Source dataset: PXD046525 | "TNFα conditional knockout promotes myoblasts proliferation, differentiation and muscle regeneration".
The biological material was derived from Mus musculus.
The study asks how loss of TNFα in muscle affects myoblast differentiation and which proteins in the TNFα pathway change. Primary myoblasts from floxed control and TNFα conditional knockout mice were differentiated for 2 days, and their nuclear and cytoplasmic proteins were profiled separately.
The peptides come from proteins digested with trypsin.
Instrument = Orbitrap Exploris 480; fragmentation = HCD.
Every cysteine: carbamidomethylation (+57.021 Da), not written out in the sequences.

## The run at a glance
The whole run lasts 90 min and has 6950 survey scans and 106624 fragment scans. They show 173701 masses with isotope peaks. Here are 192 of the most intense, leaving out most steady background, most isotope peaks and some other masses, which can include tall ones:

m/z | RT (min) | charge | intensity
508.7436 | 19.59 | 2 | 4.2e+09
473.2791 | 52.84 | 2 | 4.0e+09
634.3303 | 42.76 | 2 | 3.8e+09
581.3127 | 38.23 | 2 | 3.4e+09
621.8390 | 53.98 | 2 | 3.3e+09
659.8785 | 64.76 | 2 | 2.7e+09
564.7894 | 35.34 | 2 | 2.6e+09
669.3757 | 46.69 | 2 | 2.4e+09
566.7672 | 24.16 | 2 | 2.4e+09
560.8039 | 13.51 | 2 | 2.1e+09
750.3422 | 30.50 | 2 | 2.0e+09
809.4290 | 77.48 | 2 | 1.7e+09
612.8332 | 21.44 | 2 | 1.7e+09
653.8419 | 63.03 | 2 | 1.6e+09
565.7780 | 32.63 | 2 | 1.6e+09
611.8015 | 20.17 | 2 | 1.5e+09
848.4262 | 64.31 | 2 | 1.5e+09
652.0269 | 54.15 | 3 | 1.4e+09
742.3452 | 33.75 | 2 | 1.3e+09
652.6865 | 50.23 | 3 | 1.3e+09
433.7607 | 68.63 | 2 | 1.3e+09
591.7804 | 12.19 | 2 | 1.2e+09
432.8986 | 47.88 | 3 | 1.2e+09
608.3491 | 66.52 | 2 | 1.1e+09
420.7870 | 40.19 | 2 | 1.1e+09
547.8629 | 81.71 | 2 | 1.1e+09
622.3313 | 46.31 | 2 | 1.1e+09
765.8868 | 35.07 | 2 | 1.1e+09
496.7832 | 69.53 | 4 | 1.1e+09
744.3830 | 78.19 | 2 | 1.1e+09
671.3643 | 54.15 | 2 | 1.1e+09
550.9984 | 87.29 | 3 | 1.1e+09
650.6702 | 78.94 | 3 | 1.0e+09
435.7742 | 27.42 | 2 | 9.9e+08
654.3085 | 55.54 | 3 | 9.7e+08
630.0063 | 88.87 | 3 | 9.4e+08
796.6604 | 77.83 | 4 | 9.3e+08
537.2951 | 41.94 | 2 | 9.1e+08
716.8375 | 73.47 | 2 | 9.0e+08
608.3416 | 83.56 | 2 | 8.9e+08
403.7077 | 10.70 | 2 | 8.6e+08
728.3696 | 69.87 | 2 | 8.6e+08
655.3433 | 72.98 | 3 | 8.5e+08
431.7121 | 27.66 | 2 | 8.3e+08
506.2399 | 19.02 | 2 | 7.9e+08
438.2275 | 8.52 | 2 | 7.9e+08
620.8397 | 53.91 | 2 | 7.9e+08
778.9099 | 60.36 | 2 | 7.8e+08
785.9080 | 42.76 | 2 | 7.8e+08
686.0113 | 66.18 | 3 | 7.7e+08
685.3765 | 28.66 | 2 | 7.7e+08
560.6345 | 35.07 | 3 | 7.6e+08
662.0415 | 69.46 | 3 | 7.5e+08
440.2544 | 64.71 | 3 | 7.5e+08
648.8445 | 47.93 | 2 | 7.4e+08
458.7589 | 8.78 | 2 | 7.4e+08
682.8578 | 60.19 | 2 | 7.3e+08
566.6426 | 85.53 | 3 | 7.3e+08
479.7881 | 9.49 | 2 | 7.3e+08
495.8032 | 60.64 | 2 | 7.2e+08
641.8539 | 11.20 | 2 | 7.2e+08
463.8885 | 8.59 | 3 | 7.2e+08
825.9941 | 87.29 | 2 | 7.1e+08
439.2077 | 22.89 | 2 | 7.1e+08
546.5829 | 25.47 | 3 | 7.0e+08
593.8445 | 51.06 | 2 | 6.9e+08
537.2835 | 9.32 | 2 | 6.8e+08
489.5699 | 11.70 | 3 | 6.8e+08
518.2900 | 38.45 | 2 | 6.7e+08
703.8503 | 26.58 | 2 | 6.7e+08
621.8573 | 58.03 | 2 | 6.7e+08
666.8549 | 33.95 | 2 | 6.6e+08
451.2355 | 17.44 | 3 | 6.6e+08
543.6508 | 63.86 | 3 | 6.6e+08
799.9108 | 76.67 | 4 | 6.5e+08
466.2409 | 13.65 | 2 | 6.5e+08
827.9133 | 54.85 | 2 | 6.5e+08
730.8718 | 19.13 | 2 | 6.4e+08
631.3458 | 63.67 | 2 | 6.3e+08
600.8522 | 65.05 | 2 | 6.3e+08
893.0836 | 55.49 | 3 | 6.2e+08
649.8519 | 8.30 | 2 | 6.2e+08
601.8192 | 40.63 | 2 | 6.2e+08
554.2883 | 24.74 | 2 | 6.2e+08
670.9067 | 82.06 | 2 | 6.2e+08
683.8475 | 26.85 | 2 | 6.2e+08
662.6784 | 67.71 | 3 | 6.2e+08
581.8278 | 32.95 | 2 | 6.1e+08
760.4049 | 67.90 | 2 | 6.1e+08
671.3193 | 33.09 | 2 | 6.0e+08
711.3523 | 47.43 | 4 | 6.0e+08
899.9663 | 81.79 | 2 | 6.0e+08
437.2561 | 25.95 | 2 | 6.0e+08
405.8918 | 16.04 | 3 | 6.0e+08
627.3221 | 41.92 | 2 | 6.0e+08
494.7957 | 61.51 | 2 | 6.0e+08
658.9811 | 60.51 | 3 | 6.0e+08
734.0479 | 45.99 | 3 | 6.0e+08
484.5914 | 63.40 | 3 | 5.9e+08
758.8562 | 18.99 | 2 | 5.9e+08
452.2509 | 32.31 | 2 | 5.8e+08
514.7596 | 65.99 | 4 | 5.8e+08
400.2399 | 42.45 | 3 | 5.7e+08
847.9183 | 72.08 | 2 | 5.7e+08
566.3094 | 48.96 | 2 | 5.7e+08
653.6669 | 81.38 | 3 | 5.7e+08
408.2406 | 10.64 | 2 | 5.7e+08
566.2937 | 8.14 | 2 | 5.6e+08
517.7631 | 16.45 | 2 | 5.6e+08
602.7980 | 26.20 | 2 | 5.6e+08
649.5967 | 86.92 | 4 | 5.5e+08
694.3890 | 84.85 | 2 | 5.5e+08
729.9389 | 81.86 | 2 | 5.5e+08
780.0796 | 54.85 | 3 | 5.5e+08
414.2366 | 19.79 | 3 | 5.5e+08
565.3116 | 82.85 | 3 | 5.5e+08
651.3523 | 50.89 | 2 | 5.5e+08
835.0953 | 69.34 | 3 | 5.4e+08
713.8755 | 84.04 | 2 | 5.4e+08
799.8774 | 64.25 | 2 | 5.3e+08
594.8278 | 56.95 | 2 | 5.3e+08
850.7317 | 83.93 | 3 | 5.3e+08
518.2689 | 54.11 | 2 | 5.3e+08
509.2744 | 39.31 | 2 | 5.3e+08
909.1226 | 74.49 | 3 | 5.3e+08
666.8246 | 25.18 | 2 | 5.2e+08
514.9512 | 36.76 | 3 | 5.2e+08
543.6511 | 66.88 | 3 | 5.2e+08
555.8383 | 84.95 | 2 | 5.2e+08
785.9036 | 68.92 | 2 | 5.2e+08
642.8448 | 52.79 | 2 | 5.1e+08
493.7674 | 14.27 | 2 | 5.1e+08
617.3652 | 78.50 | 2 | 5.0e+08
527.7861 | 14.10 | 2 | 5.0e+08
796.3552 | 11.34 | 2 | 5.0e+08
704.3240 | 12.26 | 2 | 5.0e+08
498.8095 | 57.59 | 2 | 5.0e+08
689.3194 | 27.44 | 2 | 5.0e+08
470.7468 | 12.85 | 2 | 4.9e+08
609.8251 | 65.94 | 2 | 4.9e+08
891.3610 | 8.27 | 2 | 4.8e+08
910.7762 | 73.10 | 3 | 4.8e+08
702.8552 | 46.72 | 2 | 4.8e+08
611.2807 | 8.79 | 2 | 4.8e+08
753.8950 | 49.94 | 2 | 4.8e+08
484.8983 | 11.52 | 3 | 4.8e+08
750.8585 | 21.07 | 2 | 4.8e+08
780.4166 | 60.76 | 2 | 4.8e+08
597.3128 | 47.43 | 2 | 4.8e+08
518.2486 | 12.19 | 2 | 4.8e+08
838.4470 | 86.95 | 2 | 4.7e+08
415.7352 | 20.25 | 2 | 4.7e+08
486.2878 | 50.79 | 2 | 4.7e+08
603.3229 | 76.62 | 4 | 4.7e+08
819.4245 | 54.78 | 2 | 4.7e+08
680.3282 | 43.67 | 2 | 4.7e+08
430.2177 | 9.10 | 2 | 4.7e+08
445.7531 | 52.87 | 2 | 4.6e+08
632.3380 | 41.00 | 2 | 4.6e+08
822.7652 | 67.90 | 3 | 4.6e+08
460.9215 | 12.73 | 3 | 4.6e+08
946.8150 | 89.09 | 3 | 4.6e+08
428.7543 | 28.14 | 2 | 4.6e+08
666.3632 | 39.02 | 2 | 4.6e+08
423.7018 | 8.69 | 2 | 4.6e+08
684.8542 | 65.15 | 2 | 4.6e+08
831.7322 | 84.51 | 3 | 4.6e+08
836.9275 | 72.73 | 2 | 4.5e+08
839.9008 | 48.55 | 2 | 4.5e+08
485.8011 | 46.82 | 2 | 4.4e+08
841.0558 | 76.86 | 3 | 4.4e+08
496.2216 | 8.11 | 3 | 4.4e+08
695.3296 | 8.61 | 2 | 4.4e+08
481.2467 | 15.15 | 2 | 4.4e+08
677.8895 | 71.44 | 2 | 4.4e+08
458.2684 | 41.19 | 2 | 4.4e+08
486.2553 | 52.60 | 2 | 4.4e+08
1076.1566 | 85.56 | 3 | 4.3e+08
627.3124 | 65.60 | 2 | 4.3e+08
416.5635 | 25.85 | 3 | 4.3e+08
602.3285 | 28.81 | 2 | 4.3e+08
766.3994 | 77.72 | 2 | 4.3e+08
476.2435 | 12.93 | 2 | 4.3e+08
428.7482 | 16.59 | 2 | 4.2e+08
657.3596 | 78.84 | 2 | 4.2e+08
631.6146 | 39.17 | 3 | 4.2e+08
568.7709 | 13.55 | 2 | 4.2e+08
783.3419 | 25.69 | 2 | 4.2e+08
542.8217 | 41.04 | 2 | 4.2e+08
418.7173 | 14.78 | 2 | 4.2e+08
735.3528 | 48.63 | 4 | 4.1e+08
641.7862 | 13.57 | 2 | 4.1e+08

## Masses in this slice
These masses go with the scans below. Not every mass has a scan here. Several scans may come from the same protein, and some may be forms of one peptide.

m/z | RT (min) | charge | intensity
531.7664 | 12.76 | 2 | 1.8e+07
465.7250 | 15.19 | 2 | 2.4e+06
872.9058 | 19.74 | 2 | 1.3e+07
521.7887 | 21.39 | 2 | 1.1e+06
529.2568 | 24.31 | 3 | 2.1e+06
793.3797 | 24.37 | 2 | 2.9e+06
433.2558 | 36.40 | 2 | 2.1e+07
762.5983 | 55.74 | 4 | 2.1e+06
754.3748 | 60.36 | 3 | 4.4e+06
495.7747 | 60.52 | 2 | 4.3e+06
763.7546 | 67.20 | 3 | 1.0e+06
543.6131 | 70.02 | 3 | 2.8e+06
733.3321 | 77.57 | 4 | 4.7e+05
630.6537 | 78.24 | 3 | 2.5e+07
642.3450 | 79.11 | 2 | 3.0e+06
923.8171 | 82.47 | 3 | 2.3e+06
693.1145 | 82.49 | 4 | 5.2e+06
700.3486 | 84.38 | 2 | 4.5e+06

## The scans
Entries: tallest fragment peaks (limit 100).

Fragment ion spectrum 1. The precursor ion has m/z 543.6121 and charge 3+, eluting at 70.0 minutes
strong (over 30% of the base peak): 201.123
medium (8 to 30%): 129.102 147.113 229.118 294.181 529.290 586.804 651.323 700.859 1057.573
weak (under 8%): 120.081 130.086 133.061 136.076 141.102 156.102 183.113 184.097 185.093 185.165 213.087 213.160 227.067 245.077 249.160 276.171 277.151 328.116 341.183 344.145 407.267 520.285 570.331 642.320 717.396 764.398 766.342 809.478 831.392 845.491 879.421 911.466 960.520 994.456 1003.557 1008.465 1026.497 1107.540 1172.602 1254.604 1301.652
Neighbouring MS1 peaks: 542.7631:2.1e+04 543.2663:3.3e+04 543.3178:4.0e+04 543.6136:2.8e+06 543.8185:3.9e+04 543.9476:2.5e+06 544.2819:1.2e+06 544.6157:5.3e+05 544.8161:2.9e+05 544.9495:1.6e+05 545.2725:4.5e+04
Top candidate: DIVEDPDKFYIFK
Reliability: 99%
Runners-up: none found
From: Sarcalumenin (Srl, Q7TQ48)
Interpreted peaks: a2 201.123, y8++ 529.290, y11++ 700.859, b2 229.118, y2 294.181, y8 1057.573, y1 147.113, y1-H2O 129.102, y9++ 586.804, y10++ 651.323, imm. F 120.081, y9 1172.602, int(VED) 344.145, y10-H2O++ 642.320, int(PDKFYI) 764.398, y1-NH3 130.086, y5 717.396, y6 845.491, y7 960.520, imm. Y 136.076, int(PDK) 341.183, int(IV-CO) 185.165, y4 570.331, int(DP) 213.087, int(ED) 245.077, y3 407.267, y2-H2O 276.171, y10 1301.652, int(ED-H2O) 227.067, int(IV) 213.160, y2-NH3 277.151, y8-H2O++ 520.285, int(DP-CO) 185.093, int(DPD) 328.116

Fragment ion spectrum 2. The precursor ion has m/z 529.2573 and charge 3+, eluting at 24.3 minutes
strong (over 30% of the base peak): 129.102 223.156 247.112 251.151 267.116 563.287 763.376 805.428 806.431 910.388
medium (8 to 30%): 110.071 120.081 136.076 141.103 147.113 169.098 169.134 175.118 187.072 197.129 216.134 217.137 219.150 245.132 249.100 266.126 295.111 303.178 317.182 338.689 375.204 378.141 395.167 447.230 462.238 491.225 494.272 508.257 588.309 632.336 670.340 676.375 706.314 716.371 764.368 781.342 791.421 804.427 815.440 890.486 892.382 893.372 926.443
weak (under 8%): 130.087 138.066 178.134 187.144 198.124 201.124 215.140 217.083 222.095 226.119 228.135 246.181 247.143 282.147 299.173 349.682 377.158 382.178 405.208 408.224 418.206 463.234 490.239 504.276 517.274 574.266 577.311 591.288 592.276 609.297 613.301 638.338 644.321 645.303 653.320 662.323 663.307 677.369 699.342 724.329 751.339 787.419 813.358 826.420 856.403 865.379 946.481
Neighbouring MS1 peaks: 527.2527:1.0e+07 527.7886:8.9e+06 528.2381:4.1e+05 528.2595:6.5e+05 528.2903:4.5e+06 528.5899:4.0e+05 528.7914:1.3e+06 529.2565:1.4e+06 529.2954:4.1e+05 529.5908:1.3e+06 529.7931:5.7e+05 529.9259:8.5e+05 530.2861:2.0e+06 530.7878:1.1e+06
Top candidate: QHEITDGEITSKPM
Reliability: 99%
Runners-up: none found
From: Sarcalumenin (Srl, Q7TQ48)
Interpreted peaks: y7 805.428, y5 563.287, y2 247.112, b8 910.388, imm. H 110.071, y4 462.238, b8-H2O 892.382, b8-NH3 893.372, y6 676.375, b7 781.342, int(TSK) 317.182, b3-NH3 378.141, b12++ 670.340, b4-NH3 491.225, y3 375.204, b4 508.257, b3 395.167, b2 266.126, b6-H2O 706.314, b2-NH3 249.100, y6++ 338.689, b4-H2O 490.239, int(TSK-H2O) 299.173, b3-H2O 377.158, b5-H2O 591.288, b5 609.297, y5++ 282.147, b5-NH3 592.276, b6 724.329, b7-H2O++ 382.178

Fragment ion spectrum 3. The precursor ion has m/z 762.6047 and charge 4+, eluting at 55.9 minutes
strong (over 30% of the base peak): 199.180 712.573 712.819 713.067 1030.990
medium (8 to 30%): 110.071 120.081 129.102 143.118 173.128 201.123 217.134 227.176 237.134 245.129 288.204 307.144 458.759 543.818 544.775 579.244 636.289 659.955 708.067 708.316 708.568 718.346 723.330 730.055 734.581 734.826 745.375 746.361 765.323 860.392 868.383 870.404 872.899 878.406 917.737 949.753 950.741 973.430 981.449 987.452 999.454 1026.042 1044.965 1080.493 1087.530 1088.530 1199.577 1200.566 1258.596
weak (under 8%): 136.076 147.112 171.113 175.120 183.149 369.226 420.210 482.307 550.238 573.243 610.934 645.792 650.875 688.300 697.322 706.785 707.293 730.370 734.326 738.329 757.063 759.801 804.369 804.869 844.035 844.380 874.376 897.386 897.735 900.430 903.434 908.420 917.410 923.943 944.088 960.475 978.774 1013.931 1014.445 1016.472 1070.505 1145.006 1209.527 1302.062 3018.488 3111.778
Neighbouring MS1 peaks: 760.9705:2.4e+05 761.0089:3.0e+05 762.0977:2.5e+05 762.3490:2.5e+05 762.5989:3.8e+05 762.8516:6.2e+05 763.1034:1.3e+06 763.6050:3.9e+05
Top candidate: ISPFGQEEAGSEAHGDVHSLEFSSLECK
Reliability: 90%
Runners-up: none found
From: AT-rich interactive domain-containing protein 4A (Arid4a, F8VPQ2)
Interpreted peaks: y10 1199.577, y26+++ 949.753, a2 173.128, y27++++ isotope 734.581, b2 201.123, y7 870.404, y24+++ 868.383, y25+++ isotope 917.737, y1-H2O 129.102, y19++ 1044.965, y2 307.144, y27++++ 2nd isotope 734.826, y8 999.454, y12++ 718.346, imm. H 110.071, imm. F 120.081, y6 723.330, y20++ 1080.493, y15++ 872.899, y27++++ 734.326, y22++ 1209.527, y24++ 1302.062, y25+++ 917.410, y21++ 1145.006, y14++ isotope 804.869, b10 1016.472, y1 147.112, y16++ 908.420, y14++ 804.369, y27+++ 978.774, y25++++ 688.300

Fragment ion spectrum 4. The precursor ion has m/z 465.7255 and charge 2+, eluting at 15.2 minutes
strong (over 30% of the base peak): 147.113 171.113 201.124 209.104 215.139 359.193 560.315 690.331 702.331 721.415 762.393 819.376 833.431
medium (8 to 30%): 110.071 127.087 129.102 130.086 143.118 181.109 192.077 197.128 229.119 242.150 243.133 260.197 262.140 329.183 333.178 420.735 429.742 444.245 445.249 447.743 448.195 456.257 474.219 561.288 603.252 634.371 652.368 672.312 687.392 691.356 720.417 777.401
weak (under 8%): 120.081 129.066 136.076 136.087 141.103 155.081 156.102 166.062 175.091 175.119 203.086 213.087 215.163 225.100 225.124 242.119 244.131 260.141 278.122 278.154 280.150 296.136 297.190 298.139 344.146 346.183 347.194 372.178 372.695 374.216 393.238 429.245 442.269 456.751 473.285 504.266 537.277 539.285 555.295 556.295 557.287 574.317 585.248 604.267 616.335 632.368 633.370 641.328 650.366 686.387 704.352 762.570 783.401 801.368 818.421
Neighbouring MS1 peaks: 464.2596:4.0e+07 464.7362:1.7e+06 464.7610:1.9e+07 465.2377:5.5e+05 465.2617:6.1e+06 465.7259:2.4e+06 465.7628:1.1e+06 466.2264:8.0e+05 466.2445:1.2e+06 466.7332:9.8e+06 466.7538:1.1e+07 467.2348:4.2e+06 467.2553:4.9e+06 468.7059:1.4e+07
Relative to scan 1, this peptide measures about 698.38 Da lighter. Recurring here: scan 1's b2 and y1. Shifted by that mass: that scan's y7 to 262.140 (y2 here), y8 to 359.193 (y3 here), y9 to 474.219 (y4 here).
Top candidate: DIVEDPDK
Reliability: 99%
Runners-up: none found
From: Sarcalumenin (Srl, Q7TQ48)
Interpreted peaks: a2 201.124, y6 702.331, y1 147.113, y3 359.193, y1-H2O 129.102, b2 229.119, y1-NH3 130.086, y4 474.219, y2 262.140, int(VED) 344.146, y5-H2O 585.248, y2-H2O 244.131

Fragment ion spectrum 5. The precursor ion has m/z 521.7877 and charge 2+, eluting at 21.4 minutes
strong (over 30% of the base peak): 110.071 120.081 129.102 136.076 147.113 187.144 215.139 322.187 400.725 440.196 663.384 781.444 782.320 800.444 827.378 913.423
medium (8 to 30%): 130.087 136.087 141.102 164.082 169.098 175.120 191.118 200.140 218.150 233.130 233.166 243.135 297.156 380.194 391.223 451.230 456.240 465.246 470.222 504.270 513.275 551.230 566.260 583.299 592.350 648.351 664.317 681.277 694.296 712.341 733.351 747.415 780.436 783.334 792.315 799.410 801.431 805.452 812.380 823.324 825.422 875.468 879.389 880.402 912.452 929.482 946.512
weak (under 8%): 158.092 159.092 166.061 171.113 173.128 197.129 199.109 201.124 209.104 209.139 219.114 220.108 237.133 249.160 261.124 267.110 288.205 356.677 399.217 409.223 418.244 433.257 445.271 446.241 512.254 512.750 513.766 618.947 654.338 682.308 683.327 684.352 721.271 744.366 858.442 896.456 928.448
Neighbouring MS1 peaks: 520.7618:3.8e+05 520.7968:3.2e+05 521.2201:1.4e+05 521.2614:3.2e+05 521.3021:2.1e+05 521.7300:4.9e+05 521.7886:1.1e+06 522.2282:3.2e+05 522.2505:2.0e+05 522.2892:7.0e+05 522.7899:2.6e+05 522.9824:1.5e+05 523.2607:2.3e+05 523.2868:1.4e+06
Top candidate: LEHAFNIAK
Reliability: 99%
Runners-up: none found
From: Dystrophin (Dmd, P11531)
Interpreted peaks: y7++ 400.725, y1-H2O 129.102, imm. H 110.071, a2 215.139, y6 663.384, y1 147.113, y7 800.444, imm. F 120.081, b6 712.341, y2 218.150, y1-NH3 130.087, y8++ 465.246, b3 380.194, y5 592.350, y8-H2O++ 456.240, b7 825.422, y8 929.482, parent-NH3++ 513.275, y2-H2O 200.140, y8-NH3 912.452, b2 243.135, b4 451.230, y2-NH3 201.124, b6++ 356.677, b8 896.456, a6 684.352, int(AFNI) 446.241, y4 445.271

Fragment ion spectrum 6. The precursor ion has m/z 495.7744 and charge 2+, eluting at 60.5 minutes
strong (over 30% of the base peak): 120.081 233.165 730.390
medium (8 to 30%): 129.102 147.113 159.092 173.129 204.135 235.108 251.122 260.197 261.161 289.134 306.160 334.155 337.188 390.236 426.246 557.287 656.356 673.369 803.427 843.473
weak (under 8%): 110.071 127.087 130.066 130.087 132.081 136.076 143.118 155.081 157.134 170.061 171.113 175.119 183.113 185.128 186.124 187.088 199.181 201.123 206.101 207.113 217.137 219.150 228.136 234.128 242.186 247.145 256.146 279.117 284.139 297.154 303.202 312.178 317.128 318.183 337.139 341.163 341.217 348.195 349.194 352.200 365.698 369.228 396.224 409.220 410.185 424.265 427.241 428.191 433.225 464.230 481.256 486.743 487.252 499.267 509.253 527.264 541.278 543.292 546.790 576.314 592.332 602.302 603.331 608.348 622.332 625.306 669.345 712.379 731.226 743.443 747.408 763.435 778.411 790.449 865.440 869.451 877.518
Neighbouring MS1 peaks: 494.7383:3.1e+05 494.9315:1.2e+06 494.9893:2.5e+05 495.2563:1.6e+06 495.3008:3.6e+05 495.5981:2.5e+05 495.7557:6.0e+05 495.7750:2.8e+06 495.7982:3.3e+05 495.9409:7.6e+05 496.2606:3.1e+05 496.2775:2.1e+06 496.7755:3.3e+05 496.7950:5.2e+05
Top candidate: FLGPWSVGK
Reliability: 99%
Runners-up: none found
From: Sarcalumenin (Srl, Q7TQ48)
Interpreted peaks: imm. F 120.081, y7 730.390, a2 233.165, y1 147.113, imm. W 159.092, y1-H2O 129.102, b2 261.161, y6 673.369, y4 390.236, y8 843.473, y6++ 337.188, y2 204.135, y5 576.314, y7++ 365.698, y3 303.202, int(GP-CO) 127.087, y1-NH3 130.087, int(GPW) 341.163, int(GPWS) 428.191, int(GP) 155.081, y7-H2O 712.379, int(PWSVG) 527.264, b3 318.183, int(LG) 171.113, int(PW) 284.139, int(LG-CO) 143.118, y2-H2O 186.124, int(PW-CO) 256.146

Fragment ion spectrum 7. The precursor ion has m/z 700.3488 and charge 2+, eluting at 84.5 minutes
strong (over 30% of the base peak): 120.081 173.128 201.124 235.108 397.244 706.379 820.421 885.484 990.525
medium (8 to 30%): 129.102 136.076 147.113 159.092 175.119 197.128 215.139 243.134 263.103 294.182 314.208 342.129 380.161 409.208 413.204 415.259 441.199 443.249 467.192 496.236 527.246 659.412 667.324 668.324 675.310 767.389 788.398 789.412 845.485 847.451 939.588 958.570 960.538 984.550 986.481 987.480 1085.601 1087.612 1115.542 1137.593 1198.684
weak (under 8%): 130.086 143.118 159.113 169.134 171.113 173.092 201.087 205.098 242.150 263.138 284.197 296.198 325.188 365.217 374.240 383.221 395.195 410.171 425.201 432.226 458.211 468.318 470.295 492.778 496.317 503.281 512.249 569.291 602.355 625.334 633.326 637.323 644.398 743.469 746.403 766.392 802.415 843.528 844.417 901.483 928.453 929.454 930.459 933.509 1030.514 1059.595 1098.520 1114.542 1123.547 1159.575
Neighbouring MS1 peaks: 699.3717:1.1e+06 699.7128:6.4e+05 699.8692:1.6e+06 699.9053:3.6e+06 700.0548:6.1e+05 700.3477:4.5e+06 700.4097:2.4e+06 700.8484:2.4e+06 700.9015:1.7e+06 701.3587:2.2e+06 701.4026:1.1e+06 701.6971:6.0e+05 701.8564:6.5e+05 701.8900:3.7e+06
Top candidate: DFFGINPISN(deam)FK
Reliability: 99%
Runners-up: none found
From: Sarcalumenin (Srl, Q7TQ48)
Interpreted peaks: a2 235.108, imm. F 120.081, y6 706.379, y7 820.421, y9 990.525, b2 263.103, b4 467.192, y2 294.182, y10 1137.593, int(PISN(deam)) 413.204, y4 496.236, y1 147.113, y1-H2O 129.102, y3 409.208, b3 410.171, y8 933.509, int(FGIN) 432.226, int(INP) 325.188, y1-NH3 130.086, y7-H2O 802.415

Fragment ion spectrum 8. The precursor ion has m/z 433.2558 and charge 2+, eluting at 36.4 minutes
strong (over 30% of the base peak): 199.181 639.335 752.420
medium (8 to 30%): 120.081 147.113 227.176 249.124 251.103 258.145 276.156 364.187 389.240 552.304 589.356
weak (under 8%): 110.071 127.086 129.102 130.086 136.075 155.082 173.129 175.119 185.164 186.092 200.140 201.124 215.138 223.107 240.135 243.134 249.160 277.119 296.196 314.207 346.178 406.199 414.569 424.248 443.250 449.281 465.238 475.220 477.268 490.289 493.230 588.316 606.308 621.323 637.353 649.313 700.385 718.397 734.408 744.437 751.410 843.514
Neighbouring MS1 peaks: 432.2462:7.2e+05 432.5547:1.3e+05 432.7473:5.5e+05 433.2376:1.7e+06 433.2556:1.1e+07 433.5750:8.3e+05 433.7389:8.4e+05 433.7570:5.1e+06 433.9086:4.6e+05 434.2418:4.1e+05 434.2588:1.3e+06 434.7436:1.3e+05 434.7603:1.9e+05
Top candidate: LLSYLEK
Reliability: 98%
Runners-up: none found
From: Dystrophin (Dmd, P11531) (or a close relative)
Interpreted peaks: y5 639.335, a2 199.181, y6 752.420, y2 276.156, y3 389.240, b2 227.176, int(LSY) 364.187, y1 147.113, int(SY) 251.103, y2-H2O 258.145, y4 552.304, y1-H2O 129.102, y6-H2O 734.408, int(LE) 243.134, int(SY-CO) 223.107, int(SYLE) 493.230, y1-NH3 130.086, int(LSY-H2O) 346.178, int(LS) 201.124, imm. Y 136.075, y5-H2O 621.323, b3-H2O 296.196, int(LE-CO) 215.138, b4 477.268, b3 314.207, int(YLE) 406.199, parent-H2O++ 424.248, int(LS-CO) 173.129

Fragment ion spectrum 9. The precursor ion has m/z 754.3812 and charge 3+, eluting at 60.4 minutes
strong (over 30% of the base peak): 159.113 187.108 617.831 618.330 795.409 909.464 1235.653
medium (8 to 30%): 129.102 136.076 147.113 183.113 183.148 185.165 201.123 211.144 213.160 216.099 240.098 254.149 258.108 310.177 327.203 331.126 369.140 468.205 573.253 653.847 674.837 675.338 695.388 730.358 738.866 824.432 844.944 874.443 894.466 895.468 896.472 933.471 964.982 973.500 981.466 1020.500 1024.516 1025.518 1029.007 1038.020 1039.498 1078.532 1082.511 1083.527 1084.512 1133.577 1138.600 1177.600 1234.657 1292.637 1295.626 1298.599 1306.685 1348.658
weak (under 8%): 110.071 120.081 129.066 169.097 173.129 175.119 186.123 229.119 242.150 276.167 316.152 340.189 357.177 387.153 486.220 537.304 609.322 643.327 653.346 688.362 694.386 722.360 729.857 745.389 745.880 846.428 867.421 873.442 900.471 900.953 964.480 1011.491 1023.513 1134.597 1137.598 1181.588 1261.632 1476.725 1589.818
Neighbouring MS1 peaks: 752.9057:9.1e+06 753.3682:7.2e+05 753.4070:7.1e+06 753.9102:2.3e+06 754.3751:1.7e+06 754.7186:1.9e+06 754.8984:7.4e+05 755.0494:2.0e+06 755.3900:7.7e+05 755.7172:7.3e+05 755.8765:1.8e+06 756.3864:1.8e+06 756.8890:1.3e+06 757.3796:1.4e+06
Top candidate: SVEQEVIQSQLSHCVNLYK
Reliability: 99%
Runners-up: none found
From: Dystrophin (Dmd, P11531)
Interpreted peaks: a2 159.113, y13++ 795.409, b2 187.108, y15++ 909.464, y17++ 1038.020, y18-H2O++ 1078.532, y12++ 738.866, y14++ 844.944, int(LS-H2O) 183.113, int(EQ-H2O) 240.098, y8 1020.500, y12-NH3++ 730.358, int(VI-CO) 185.165, int(EQ) 258.108, y11++ isotope 675.338, y16++ 973.500, y11 1348.658, int(EQE-H2O) 369.140, y1-H2O 129.102, y11++ 674.837, int(VI) 213.160, y16-NH3++ 964.982, y1 147.113, y2 310.177, y17-H2O++ 1029.007, y9 1133.577, int(VNL) 327.203, imm. Y 136.076, int(LS) 201.123, b5 573.253, y7 933.471, int(LS-CO) 173.129, int(EQE) 387.153, b3 316.152, b2-H2O 169.097, y4 537.304, y16-H2O++ 964.480, y12 1476.725, int(VEQ) 357.177, imm. H 110.071, y13 1589.818, y15-NH3++ 900.953, int(VE) 229.119, y15-H2O++ 900.471, y10 1261.632, y12-H2O++ 729.857, int(IQ) 242.150, int(VEQE) 486.220
Further peaks fit a co-eluting peptide: SQDVGFWEGEVVR, charge 2, m/z 754.36; its peaks: y1 175.119, b2 216.099, b3 331.126, y6 688.362, y7 874.443, y10 1177.600, y11 1292.637

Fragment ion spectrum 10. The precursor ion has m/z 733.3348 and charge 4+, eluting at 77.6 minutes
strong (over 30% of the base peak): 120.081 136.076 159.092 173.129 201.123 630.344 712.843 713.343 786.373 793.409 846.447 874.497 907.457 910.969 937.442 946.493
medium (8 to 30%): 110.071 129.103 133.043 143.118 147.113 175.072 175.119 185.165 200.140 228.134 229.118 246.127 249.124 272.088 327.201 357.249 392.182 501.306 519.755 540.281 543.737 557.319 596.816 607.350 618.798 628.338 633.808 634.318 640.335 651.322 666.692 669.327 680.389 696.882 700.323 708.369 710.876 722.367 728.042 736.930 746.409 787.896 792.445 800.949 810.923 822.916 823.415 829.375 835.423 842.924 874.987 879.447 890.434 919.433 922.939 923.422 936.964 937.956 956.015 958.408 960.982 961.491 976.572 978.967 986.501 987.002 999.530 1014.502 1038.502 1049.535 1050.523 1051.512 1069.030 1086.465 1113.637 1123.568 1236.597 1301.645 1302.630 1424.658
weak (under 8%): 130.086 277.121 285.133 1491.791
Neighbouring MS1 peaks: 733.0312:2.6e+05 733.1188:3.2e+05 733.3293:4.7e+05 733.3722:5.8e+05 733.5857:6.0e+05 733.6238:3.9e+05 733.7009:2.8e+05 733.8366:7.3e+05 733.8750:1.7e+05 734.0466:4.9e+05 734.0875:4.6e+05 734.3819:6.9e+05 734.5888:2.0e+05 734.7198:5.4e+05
Top candidate: WQHFTEEQCLFSTWLSEKEDAMK
Reliability: 99%
Runners-up: none found
From: Dystrophin (Dmd, P11531)
Interpreted peaks: y13++ 786.373, y8 937.442, imm. W 159.092, y12++ isotope 713.343, imm. F 120.081, y12++ 712.843, y9 1050.523, y1 147.113, y14++ 842.924, y15++ 922.939, imm. H 110.071, imm. C(cam) 133.043, y1-H2O 129.103, b8 1086.465, b7 958.408, y11++ 669.327, y10 1236.597, b6 829.375, b8++ 543.737, y10++ 618.798, y12 1424.658, b5 700.323, y8-H2O 919.433, y1-NH3 130.086

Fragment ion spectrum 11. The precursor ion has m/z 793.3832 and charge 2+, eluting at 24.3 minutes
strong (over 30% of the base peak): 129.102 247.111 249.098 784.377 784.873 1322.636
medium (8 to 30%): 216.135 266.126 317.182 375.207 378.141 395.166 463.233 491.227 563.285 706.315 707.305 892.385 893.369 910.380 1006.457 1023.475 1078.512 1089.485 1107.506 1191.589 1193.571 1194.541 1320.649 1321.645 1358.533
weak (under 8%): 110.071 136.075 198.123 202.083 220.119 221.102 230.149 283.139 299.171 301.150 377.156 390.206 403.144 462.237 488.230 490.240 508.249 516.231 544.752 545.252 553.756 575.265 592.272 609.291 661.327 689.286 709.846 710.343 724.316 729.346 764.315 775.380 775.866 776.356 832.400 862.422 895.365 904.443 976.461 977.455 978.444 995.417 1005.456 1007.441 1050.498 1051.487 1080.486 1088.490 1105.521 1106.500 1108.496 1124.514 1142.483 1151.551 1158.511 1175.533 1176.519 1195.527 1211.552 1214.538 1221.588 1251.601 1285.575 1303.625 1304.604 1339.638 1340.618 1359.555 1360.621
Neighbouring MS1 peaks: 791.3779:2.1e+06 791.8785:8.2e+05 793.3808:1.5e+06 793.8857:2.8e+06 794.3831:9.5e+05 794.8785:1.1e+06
Same neutral mass as scan 2, in a different charge state and at about the same time. The peaks in common include that scan's b4, b5, b6, b8, y2, y3, y4 and y5.
Top candidate: QHEITDGEITSKPM
Reliability: 99%
Runners-up: none found
From: Sarcalumenin (Srl, Q7TQ48)
Interpreted peaks: y2 247.111, parent-NH3++ 784.873, parent-H2O++ 784.377, b2-NH3 249.098, b12-NH3 1322.636, b12-H2O 1321.645, b3-NH3 378.141, int(SK) 216.135, b8-NH3 893.369, b2 266.126, b9-NH3 1006.457, y10 1078.512, int(TSK) 317.182, b3 395.166, y12 1320.649, b4-NH3 491.227, b6-NH3 707.305, y3 375.207, b6-H2O 706.315, b11-NH3 1194.541, b8-H2O 892.385, y5 563.285, b9 1023.475, b8 910.380, b10-NH3 1107.506, y11 1191.589, b9-H2O 1005.456, imm. H 110.071, b10-H2O 1106.500, y4 462.237, b10 1124.514, b11 1211.552, y9 977.455, b13-NH3++ 710.343, y8 862.422, b10-H2O++ 553.756, b12-H2O++ 661.327, y13++ 729.346, b4-H2O 490.240, b4 508.249, b5-NH3 592.272, b7-NH3 764.315, b13-H2O++ 709.846, b3-H2O 377.156, b12 1339.638, b5 609.291, int(SK-H2O) 198.123, b6 724.316, y12-NH3 1303.625, int(TDGE) 403.144, int(TSK-H2O) 299.171

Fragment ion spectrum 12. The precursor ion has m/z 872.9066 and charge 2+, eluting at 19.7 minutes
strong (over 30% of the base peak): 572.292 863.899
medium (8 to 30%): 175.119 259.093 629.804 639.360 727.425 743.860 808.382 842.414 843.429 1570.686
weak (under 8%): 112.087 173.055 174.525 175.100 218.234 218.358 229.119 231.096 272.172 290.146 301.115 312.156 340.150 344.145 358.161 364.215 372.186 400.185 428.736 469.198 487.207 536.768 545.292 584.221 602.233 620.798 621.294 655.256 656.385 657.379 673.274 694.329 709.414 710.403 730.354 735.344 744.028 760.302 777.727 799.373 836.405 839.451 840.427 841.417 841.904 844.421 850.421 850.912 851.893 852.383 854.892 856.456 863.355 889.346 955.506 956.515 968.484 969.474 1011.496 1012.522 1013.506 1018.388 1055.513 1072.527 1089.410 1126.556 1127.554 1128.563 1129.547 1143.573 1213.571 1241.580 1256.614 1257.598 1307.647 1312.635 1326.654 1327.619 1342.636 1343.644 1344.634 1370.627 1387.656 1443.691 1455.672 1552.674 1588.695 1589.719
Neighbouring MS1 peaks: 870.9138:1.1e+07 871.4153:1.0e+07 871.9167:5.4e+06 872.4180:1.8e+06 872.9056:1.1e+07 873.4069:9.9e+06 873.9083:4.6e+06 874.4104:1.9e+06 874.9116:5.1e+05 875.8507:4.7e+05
Top candidate: EEVEDASEEAPLRDR
Reliability: 99%
Runners-up: none found
From: a variant or close relative of Sarcalumenin (Srl, Q7TQ48)
Interpreted peaks: parent-H2O++ 863.899, y10++ 572.292, y1 175.119, y13++ 743.860, b14 1570.686, y11++ 629.804, y14++ 808.382, y6 727.425, y5-NH3 639.360, b2 259.093, y10-NH3 2nd isotope 1128.563, y9-NH3 1055.513, y10-NH3 isotope 1127.554, y11-NH3 1241.580, y10-NH3 1126.556, y6-NH3 710.403, y7 856.456, y12-NH3 1370.627, y7-NH3 839.451, y5 656.385, y12++ 694.329, b3-H2O 340.150, y8-NH3 968.484, b9 1018.388, y2 290.146, y7++ 428.736, b5-H2O 584.221, b13 1455.672, b14-H2O 1552.674, b5 602.233, y9++ 536.768, b6-H2O 655.256, y14-H2O++ 799.373, y9 1072.527, b3 358.161, int(VED) 344.145, b7 760.302, b4 487.207, b6 673.274, int(EV) 229.119, imm. R-NH3 112.087, y12 1387.656, y6-H2O 709.414, a2 231.096, y10 1143.573, y11-NH3++ 621.294, b4-H2O 469.198, b8 889.346, b10 1089.410, y13-NH3++ 735.344, y11-H2O++ 620.798

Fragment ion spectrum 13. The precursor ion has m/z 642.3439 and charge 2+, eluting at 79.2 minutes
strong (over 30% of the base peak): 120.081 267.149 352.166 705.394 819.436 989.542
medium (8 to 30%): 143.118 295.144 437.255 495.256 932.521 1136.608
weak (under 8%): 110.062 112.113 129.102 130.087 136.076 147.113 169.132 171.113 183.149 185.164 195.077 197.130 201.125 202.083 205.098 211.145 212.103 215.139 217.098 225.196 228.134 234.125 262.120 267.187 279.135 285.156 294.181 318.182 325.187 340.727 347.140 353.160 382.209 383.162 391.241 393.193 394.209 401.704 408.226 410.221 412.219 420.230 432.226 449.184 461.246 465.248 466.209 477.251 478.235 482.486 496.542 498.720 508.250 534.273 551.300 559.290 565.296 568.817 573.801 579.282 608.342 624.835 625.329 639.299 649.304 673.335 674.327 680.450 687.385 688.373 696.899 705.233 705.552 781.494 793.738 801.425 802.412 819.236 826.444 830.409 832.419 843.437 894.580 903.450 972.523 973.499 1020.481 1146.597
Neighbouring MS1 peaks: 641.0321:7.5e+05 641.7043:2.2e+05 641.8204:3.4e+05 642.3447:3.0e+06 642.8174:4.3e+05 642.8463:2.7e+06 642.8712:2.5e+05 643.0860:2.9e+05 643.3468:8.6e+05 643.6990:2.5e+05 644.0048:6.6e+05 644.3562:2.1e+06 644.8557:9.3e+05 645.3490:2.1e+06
Top candidate: FFGINPISNFK
Reliability: 99%
Runners-up: none found
From: Sarcalumenin (Srl, Q7TQ48)
Interpreted peaks: imm. F 120.081, y6 705.394, y9 989.542, a2 267.149, y7 819.436, b3 352.166, b2 295.144, y4 495.256, a4 437.255, y10 1136.608, int(GI-CO) 143.118, y8 932.521, y7-NH3 802.412, y3 408.226, y1 147.113, int(GIN) 285.156, int(GI) 171.113, y9-NH3 972.523, int(PISNF) 559.290, int(NPIS) 412.219, int(INP) 325.187, y6-NH3 688.373, y2 294.181, int(IN) 228.134, y6-H2O 687.385, y5 608.342, int(PI-CO) 183.149, int(FG) 205.098, y4-NH3 478.235, y1-H2O 129.102, int(FGIN) 432.226, y7-H2O 801.425, y7++ 410.221, int(NF) 262.120, int(FGI) 318.182, y1-NH3 130.087, int(NF-CO) 234.125, y4-H2O 477.251, int(GINP) 382.209, b4 465.248, int(NP) 212.103, int(IS) 201.125, y7-NH3++ 401.704, int(PI) 211.145, int(SN) 202.083

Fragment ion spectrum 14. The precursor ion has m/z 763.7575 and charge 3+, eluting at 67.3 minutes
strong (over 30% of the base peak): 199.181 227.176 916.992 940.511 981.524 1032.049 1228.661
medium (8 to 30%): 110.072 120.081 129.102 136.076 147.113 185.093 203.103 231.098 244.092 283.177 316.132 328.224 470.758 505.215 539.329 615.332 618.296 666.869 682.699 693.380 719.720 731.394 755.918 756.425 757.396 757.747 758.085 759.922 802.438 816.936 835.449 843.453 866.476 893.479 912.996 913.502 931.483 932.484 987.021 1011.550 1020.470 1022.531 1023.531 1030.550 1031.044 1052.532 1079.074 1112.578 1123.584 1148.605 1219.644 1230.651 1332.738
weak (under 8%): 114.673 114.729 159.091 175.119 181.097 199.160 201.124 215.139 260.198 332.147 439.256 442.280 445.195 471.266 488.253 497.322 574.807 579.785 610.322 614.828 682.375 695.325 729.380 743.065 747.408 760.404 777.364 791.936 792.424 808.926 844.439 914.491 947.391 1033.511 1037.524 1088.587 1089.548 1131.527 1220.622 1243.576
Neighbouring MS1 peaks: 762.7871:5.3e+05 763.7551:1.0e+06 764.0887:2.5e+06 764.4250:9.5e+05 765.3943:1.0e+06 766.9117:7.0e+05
Top candidate: LLTETVNSVIAHAPPSAQEALK
Reliability: 98%
Runners-up: none found
From: Dystrophin (Dmd, P11531)
Interpreted peaks: a2 199.181, y9 940.511, y20++ 1032.049, y18++ 916.992, b2 227.176, y19++ 981.524, y10 1011.550, y16++ 816.936, y17++ 866.476, y1-H2O 129.102, parent-NH3+++ 758.085, int(TE) 231.098, imm. H 110.072, y9++ 470.758, y20-NH3++ 1023.531, y13++ 666.869, y12 1219.644, parent-H2O+++ 757.747, b3 328.224, y13 1332.738, y11 1148.605, y8 843.453, int(TE-CO) 203.103, y1 147.113, y15++ 759.922, int(PS) 185.093, y2 260.198, y21++ 1088.587, y12++ 610.322, int(TV) 201.124, y11++ 574.807, int(LT) 215.139, b4-H2O 439.256, int(TET) 332.147, y7-NH3 729.380

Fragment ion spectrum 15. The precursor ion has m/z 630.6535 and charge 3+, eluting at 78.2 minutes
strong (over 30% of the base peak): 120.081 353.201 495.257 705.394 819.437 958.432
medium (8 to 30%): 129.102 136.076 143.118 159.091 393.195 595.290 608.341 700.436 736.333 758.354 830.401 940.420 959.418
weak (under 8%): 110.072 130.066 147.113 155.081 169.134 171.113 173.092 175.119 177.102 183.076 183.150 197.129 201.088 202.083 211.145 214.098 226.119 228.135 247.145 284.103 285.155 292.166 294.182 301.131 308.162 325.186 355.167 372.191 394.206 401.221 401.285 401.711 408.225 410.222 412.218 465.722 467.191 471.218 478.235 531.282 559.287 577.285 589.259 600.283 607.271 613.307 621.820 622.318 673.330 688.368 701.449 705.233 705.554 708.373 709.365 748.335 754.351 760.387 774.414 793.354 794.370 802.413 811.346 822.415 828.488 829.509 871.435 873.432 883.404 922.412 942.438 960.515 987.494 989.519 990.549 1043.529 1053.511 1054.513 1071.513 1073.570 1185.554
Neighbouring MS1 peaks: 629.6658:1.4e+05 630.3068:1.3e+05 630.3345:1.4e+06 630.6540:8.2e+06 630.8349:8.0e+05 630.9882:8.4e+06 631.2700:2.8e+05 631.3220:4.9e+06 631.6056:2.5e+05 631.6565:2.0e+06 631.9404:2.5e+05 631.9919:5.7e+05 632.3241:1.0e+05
Against scan 13, the neutral mass is about 606.27 Da heavier. The peaks in common include that scan's y1, y2, y3, y4, y5, y6, y7 and y7++. Shifted by that mass: that scan's b3 to 958.432 (b8 here), b4 to 1071.513 (b9 here).
Top candidate: EAYKDFFGINPISNFK
Reliability: 99%
Runners-up: none found
From: Sarcalumenin (Srl, Q7TQ48)
Interpreted peaks: y6 705.394, imm. F 120.081, y7 819.437, y6++ 353.201, y4 495.257, b8 958.432, b8-H2O 940.420, y5 608.341, imm. Y 136.076, y1-H2O 129.102, b6-H2O 736.333, int(GI-CO) 143.118, b9 1071.513, int(PI-CO) 183.150, y7++ 410.222, int(DFFG) 467.191, y2 294.182, y7-NH3 802.413, b5-H2O 589.259, y3 408.225, y1 147.113, a2 173.092, b7-H2O 883.404, int(IN) 228.135, int(NPIS) 412.218, y7-NH3++ 401.711, y4-NH3 478.235, b2 201.088, int(PISNF) 559.287, b2-H2O 183.076, int(PI) 211.145, b10 1185.554, b9-H2O isotope 1054.513, b9-H2O 1053.511, y6-NH3 688.368, int(GI) 171.113, int(SN) 202.083, b5 607.271, int(INP) 325.186, int(YK) 292.166, int(GIN) 285.155, y7-H2O++ 401.221

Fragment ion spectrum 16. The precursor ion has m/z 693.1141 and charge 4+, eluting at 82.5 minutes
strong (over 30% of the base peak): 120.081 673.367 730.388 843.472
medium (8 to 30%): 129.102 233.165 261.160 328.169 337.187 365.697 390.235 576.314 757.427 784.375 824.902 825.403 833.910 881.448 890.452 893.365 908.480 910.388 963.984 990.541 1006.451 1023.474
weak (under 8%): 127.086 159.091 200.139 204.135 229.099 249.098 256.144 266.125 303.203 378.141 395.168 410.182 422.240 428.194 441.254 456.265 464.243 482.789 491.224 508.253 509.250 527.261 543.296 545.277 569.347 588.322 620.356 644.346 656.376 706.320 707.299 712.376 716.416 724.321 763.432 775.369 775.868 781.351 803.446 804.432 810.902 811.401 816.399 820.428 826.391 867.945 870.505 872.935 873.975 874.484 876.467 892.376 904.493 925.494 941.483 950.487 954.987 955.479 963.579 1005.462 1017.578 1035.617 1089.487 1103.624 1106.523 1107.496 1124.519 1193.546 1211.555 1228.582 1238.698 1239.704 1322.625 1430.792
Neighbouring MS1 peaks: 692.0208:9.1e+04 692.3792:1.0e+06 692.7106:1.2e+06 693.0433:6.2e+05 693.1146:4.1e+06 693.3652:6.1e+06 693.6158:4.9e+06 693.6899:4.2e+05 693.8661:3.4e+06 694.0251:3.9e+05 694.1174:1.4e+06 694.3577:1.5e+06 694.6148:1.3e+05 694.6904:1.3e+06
Compared with scan 11, this peptide measures about 1183.68 Da heavier. Shared peaks include that scan's b2, b3, b4, b6, b8, b9, b10 and b11. Moved by the same mass: that scan's y2 to 1430.792 (y13 here).
Top candidate: QHEITDGEITSKPMVLFLGPWSVGK
Reliability: 99%
Runners-up: none found
From: Sarcalumenin (Srl, Q7TQ48)
Interpreted peaks: imm. F 120.081, y7 730.388, y6 673.367, y8 843.472, b16++ 890.452, b15++ 833.910, y6++ 337.187, int(LF-CO) 233.165, y9 990.541, b8 910.388, b16-H2O++ 881.448, y4 390.235, b9 1023.474, b17++ 963.984, b15-NH3++ 825.403, int(PMV) 328.169, b8-NH3 893.365, int(LF) 261.160, b14++ 784.375, y1-H2O 129.102, b15-H2O++ 824.902, y7++ 365.697, b9-NH3 1006.451, y5 576.314, b17-NH3++ 955.479, b11 1211.555, y2 204.135, int(PM) 229.099, b10 1124.519, b4 508.253, y8++ 422.240, b10-NH3 1107.496, b8-H2O 892.376, int(PMVL) 441.254, b3 395.168, y3 303.203, b6 724.321, b2-NH3 249.098, b17-H2O++ 954.987, b4-NH3 491.224, b2 266.125, b6-NH3 707.299, b7 781.351, b14-NH3++ 775.868, y10 1103.624, b11-H2O 1193.546, y13 1430.792, b3-NH3 378.141, b14-H2O++ 775.369, int(PMVLF) 588.322, b9-H2O 1005.462, int(KPMV) 456.265, imm. W 159.091, b6-H2O 706.320, y7-H2O 712.376, b12-NH3 1322.625, int(PWSVG) 527.261, int(GPWS) 428.194

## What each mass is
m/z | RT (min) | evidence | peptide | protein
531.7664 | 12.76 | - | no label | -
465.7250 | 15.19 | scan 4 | DIVEDPDK | Srl
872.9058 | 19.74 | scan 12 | EEVEDASEEAPLRDR | a variant or close relative of Srl
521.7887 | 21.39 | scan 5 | LEHAFNIAK | Dmd
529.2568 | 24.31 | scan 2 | QHEITDGEITSKPM | Srl
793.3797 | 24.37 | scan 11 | QHEITDGEITSKPM | Srl
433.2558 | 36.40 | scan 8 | LLSYLEK | Dmd (or a close relative)
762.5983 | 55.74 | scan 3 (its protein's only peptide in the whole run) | ISPFGQEEAGSEAHGDVHSLEFSSLECK | Arid4a (rests on one peptide)
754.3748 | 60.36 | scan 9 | SVEQEVIQSQLSHCVNLYK | Dmd
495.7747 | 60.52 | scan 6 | FLGPWSVGK | Srl
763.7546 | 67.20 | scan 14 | LLTETVNSVIAHAPPSAQEALK | Dmd
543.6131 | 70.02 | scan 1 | DIVEDPDKFYIFK | Srl
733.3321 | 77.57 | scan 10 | WQHFTEEQCLFSTWLSEKEDAMK | Dmd
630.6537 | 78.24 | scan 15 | EAYKDFFGINPISNFK | Srl
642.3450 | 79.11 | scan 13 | FFGINPISNFK | Srl
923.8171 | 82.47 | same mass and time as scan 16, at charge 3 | QHEITDGEITSKPMVLFLGPWSVGK | Srl
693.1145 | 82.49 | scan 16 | QHEITDGEITSKPMVLFLGPWSVGK | Srl
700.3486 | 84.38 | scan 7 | DFFGINPISN(deam)FK | Srl

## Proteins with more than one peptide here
- Scans 1, 2, 4, 6, 7, 11, 12, 13, 15 and 16: 9 peptides of Sarcalumenin (Srl, Q7TQ48) or of its close relatives.
- Scans 5, 8, 9, 10 and 14: 5 peptides of Dystrophin (Dmd, P11531). These scans cover residues 196-204, 563-585, 1218-1239, 1273-1279 and 1494-1512 of its 3678 residues. 1 of the peptides could also come from a close relative.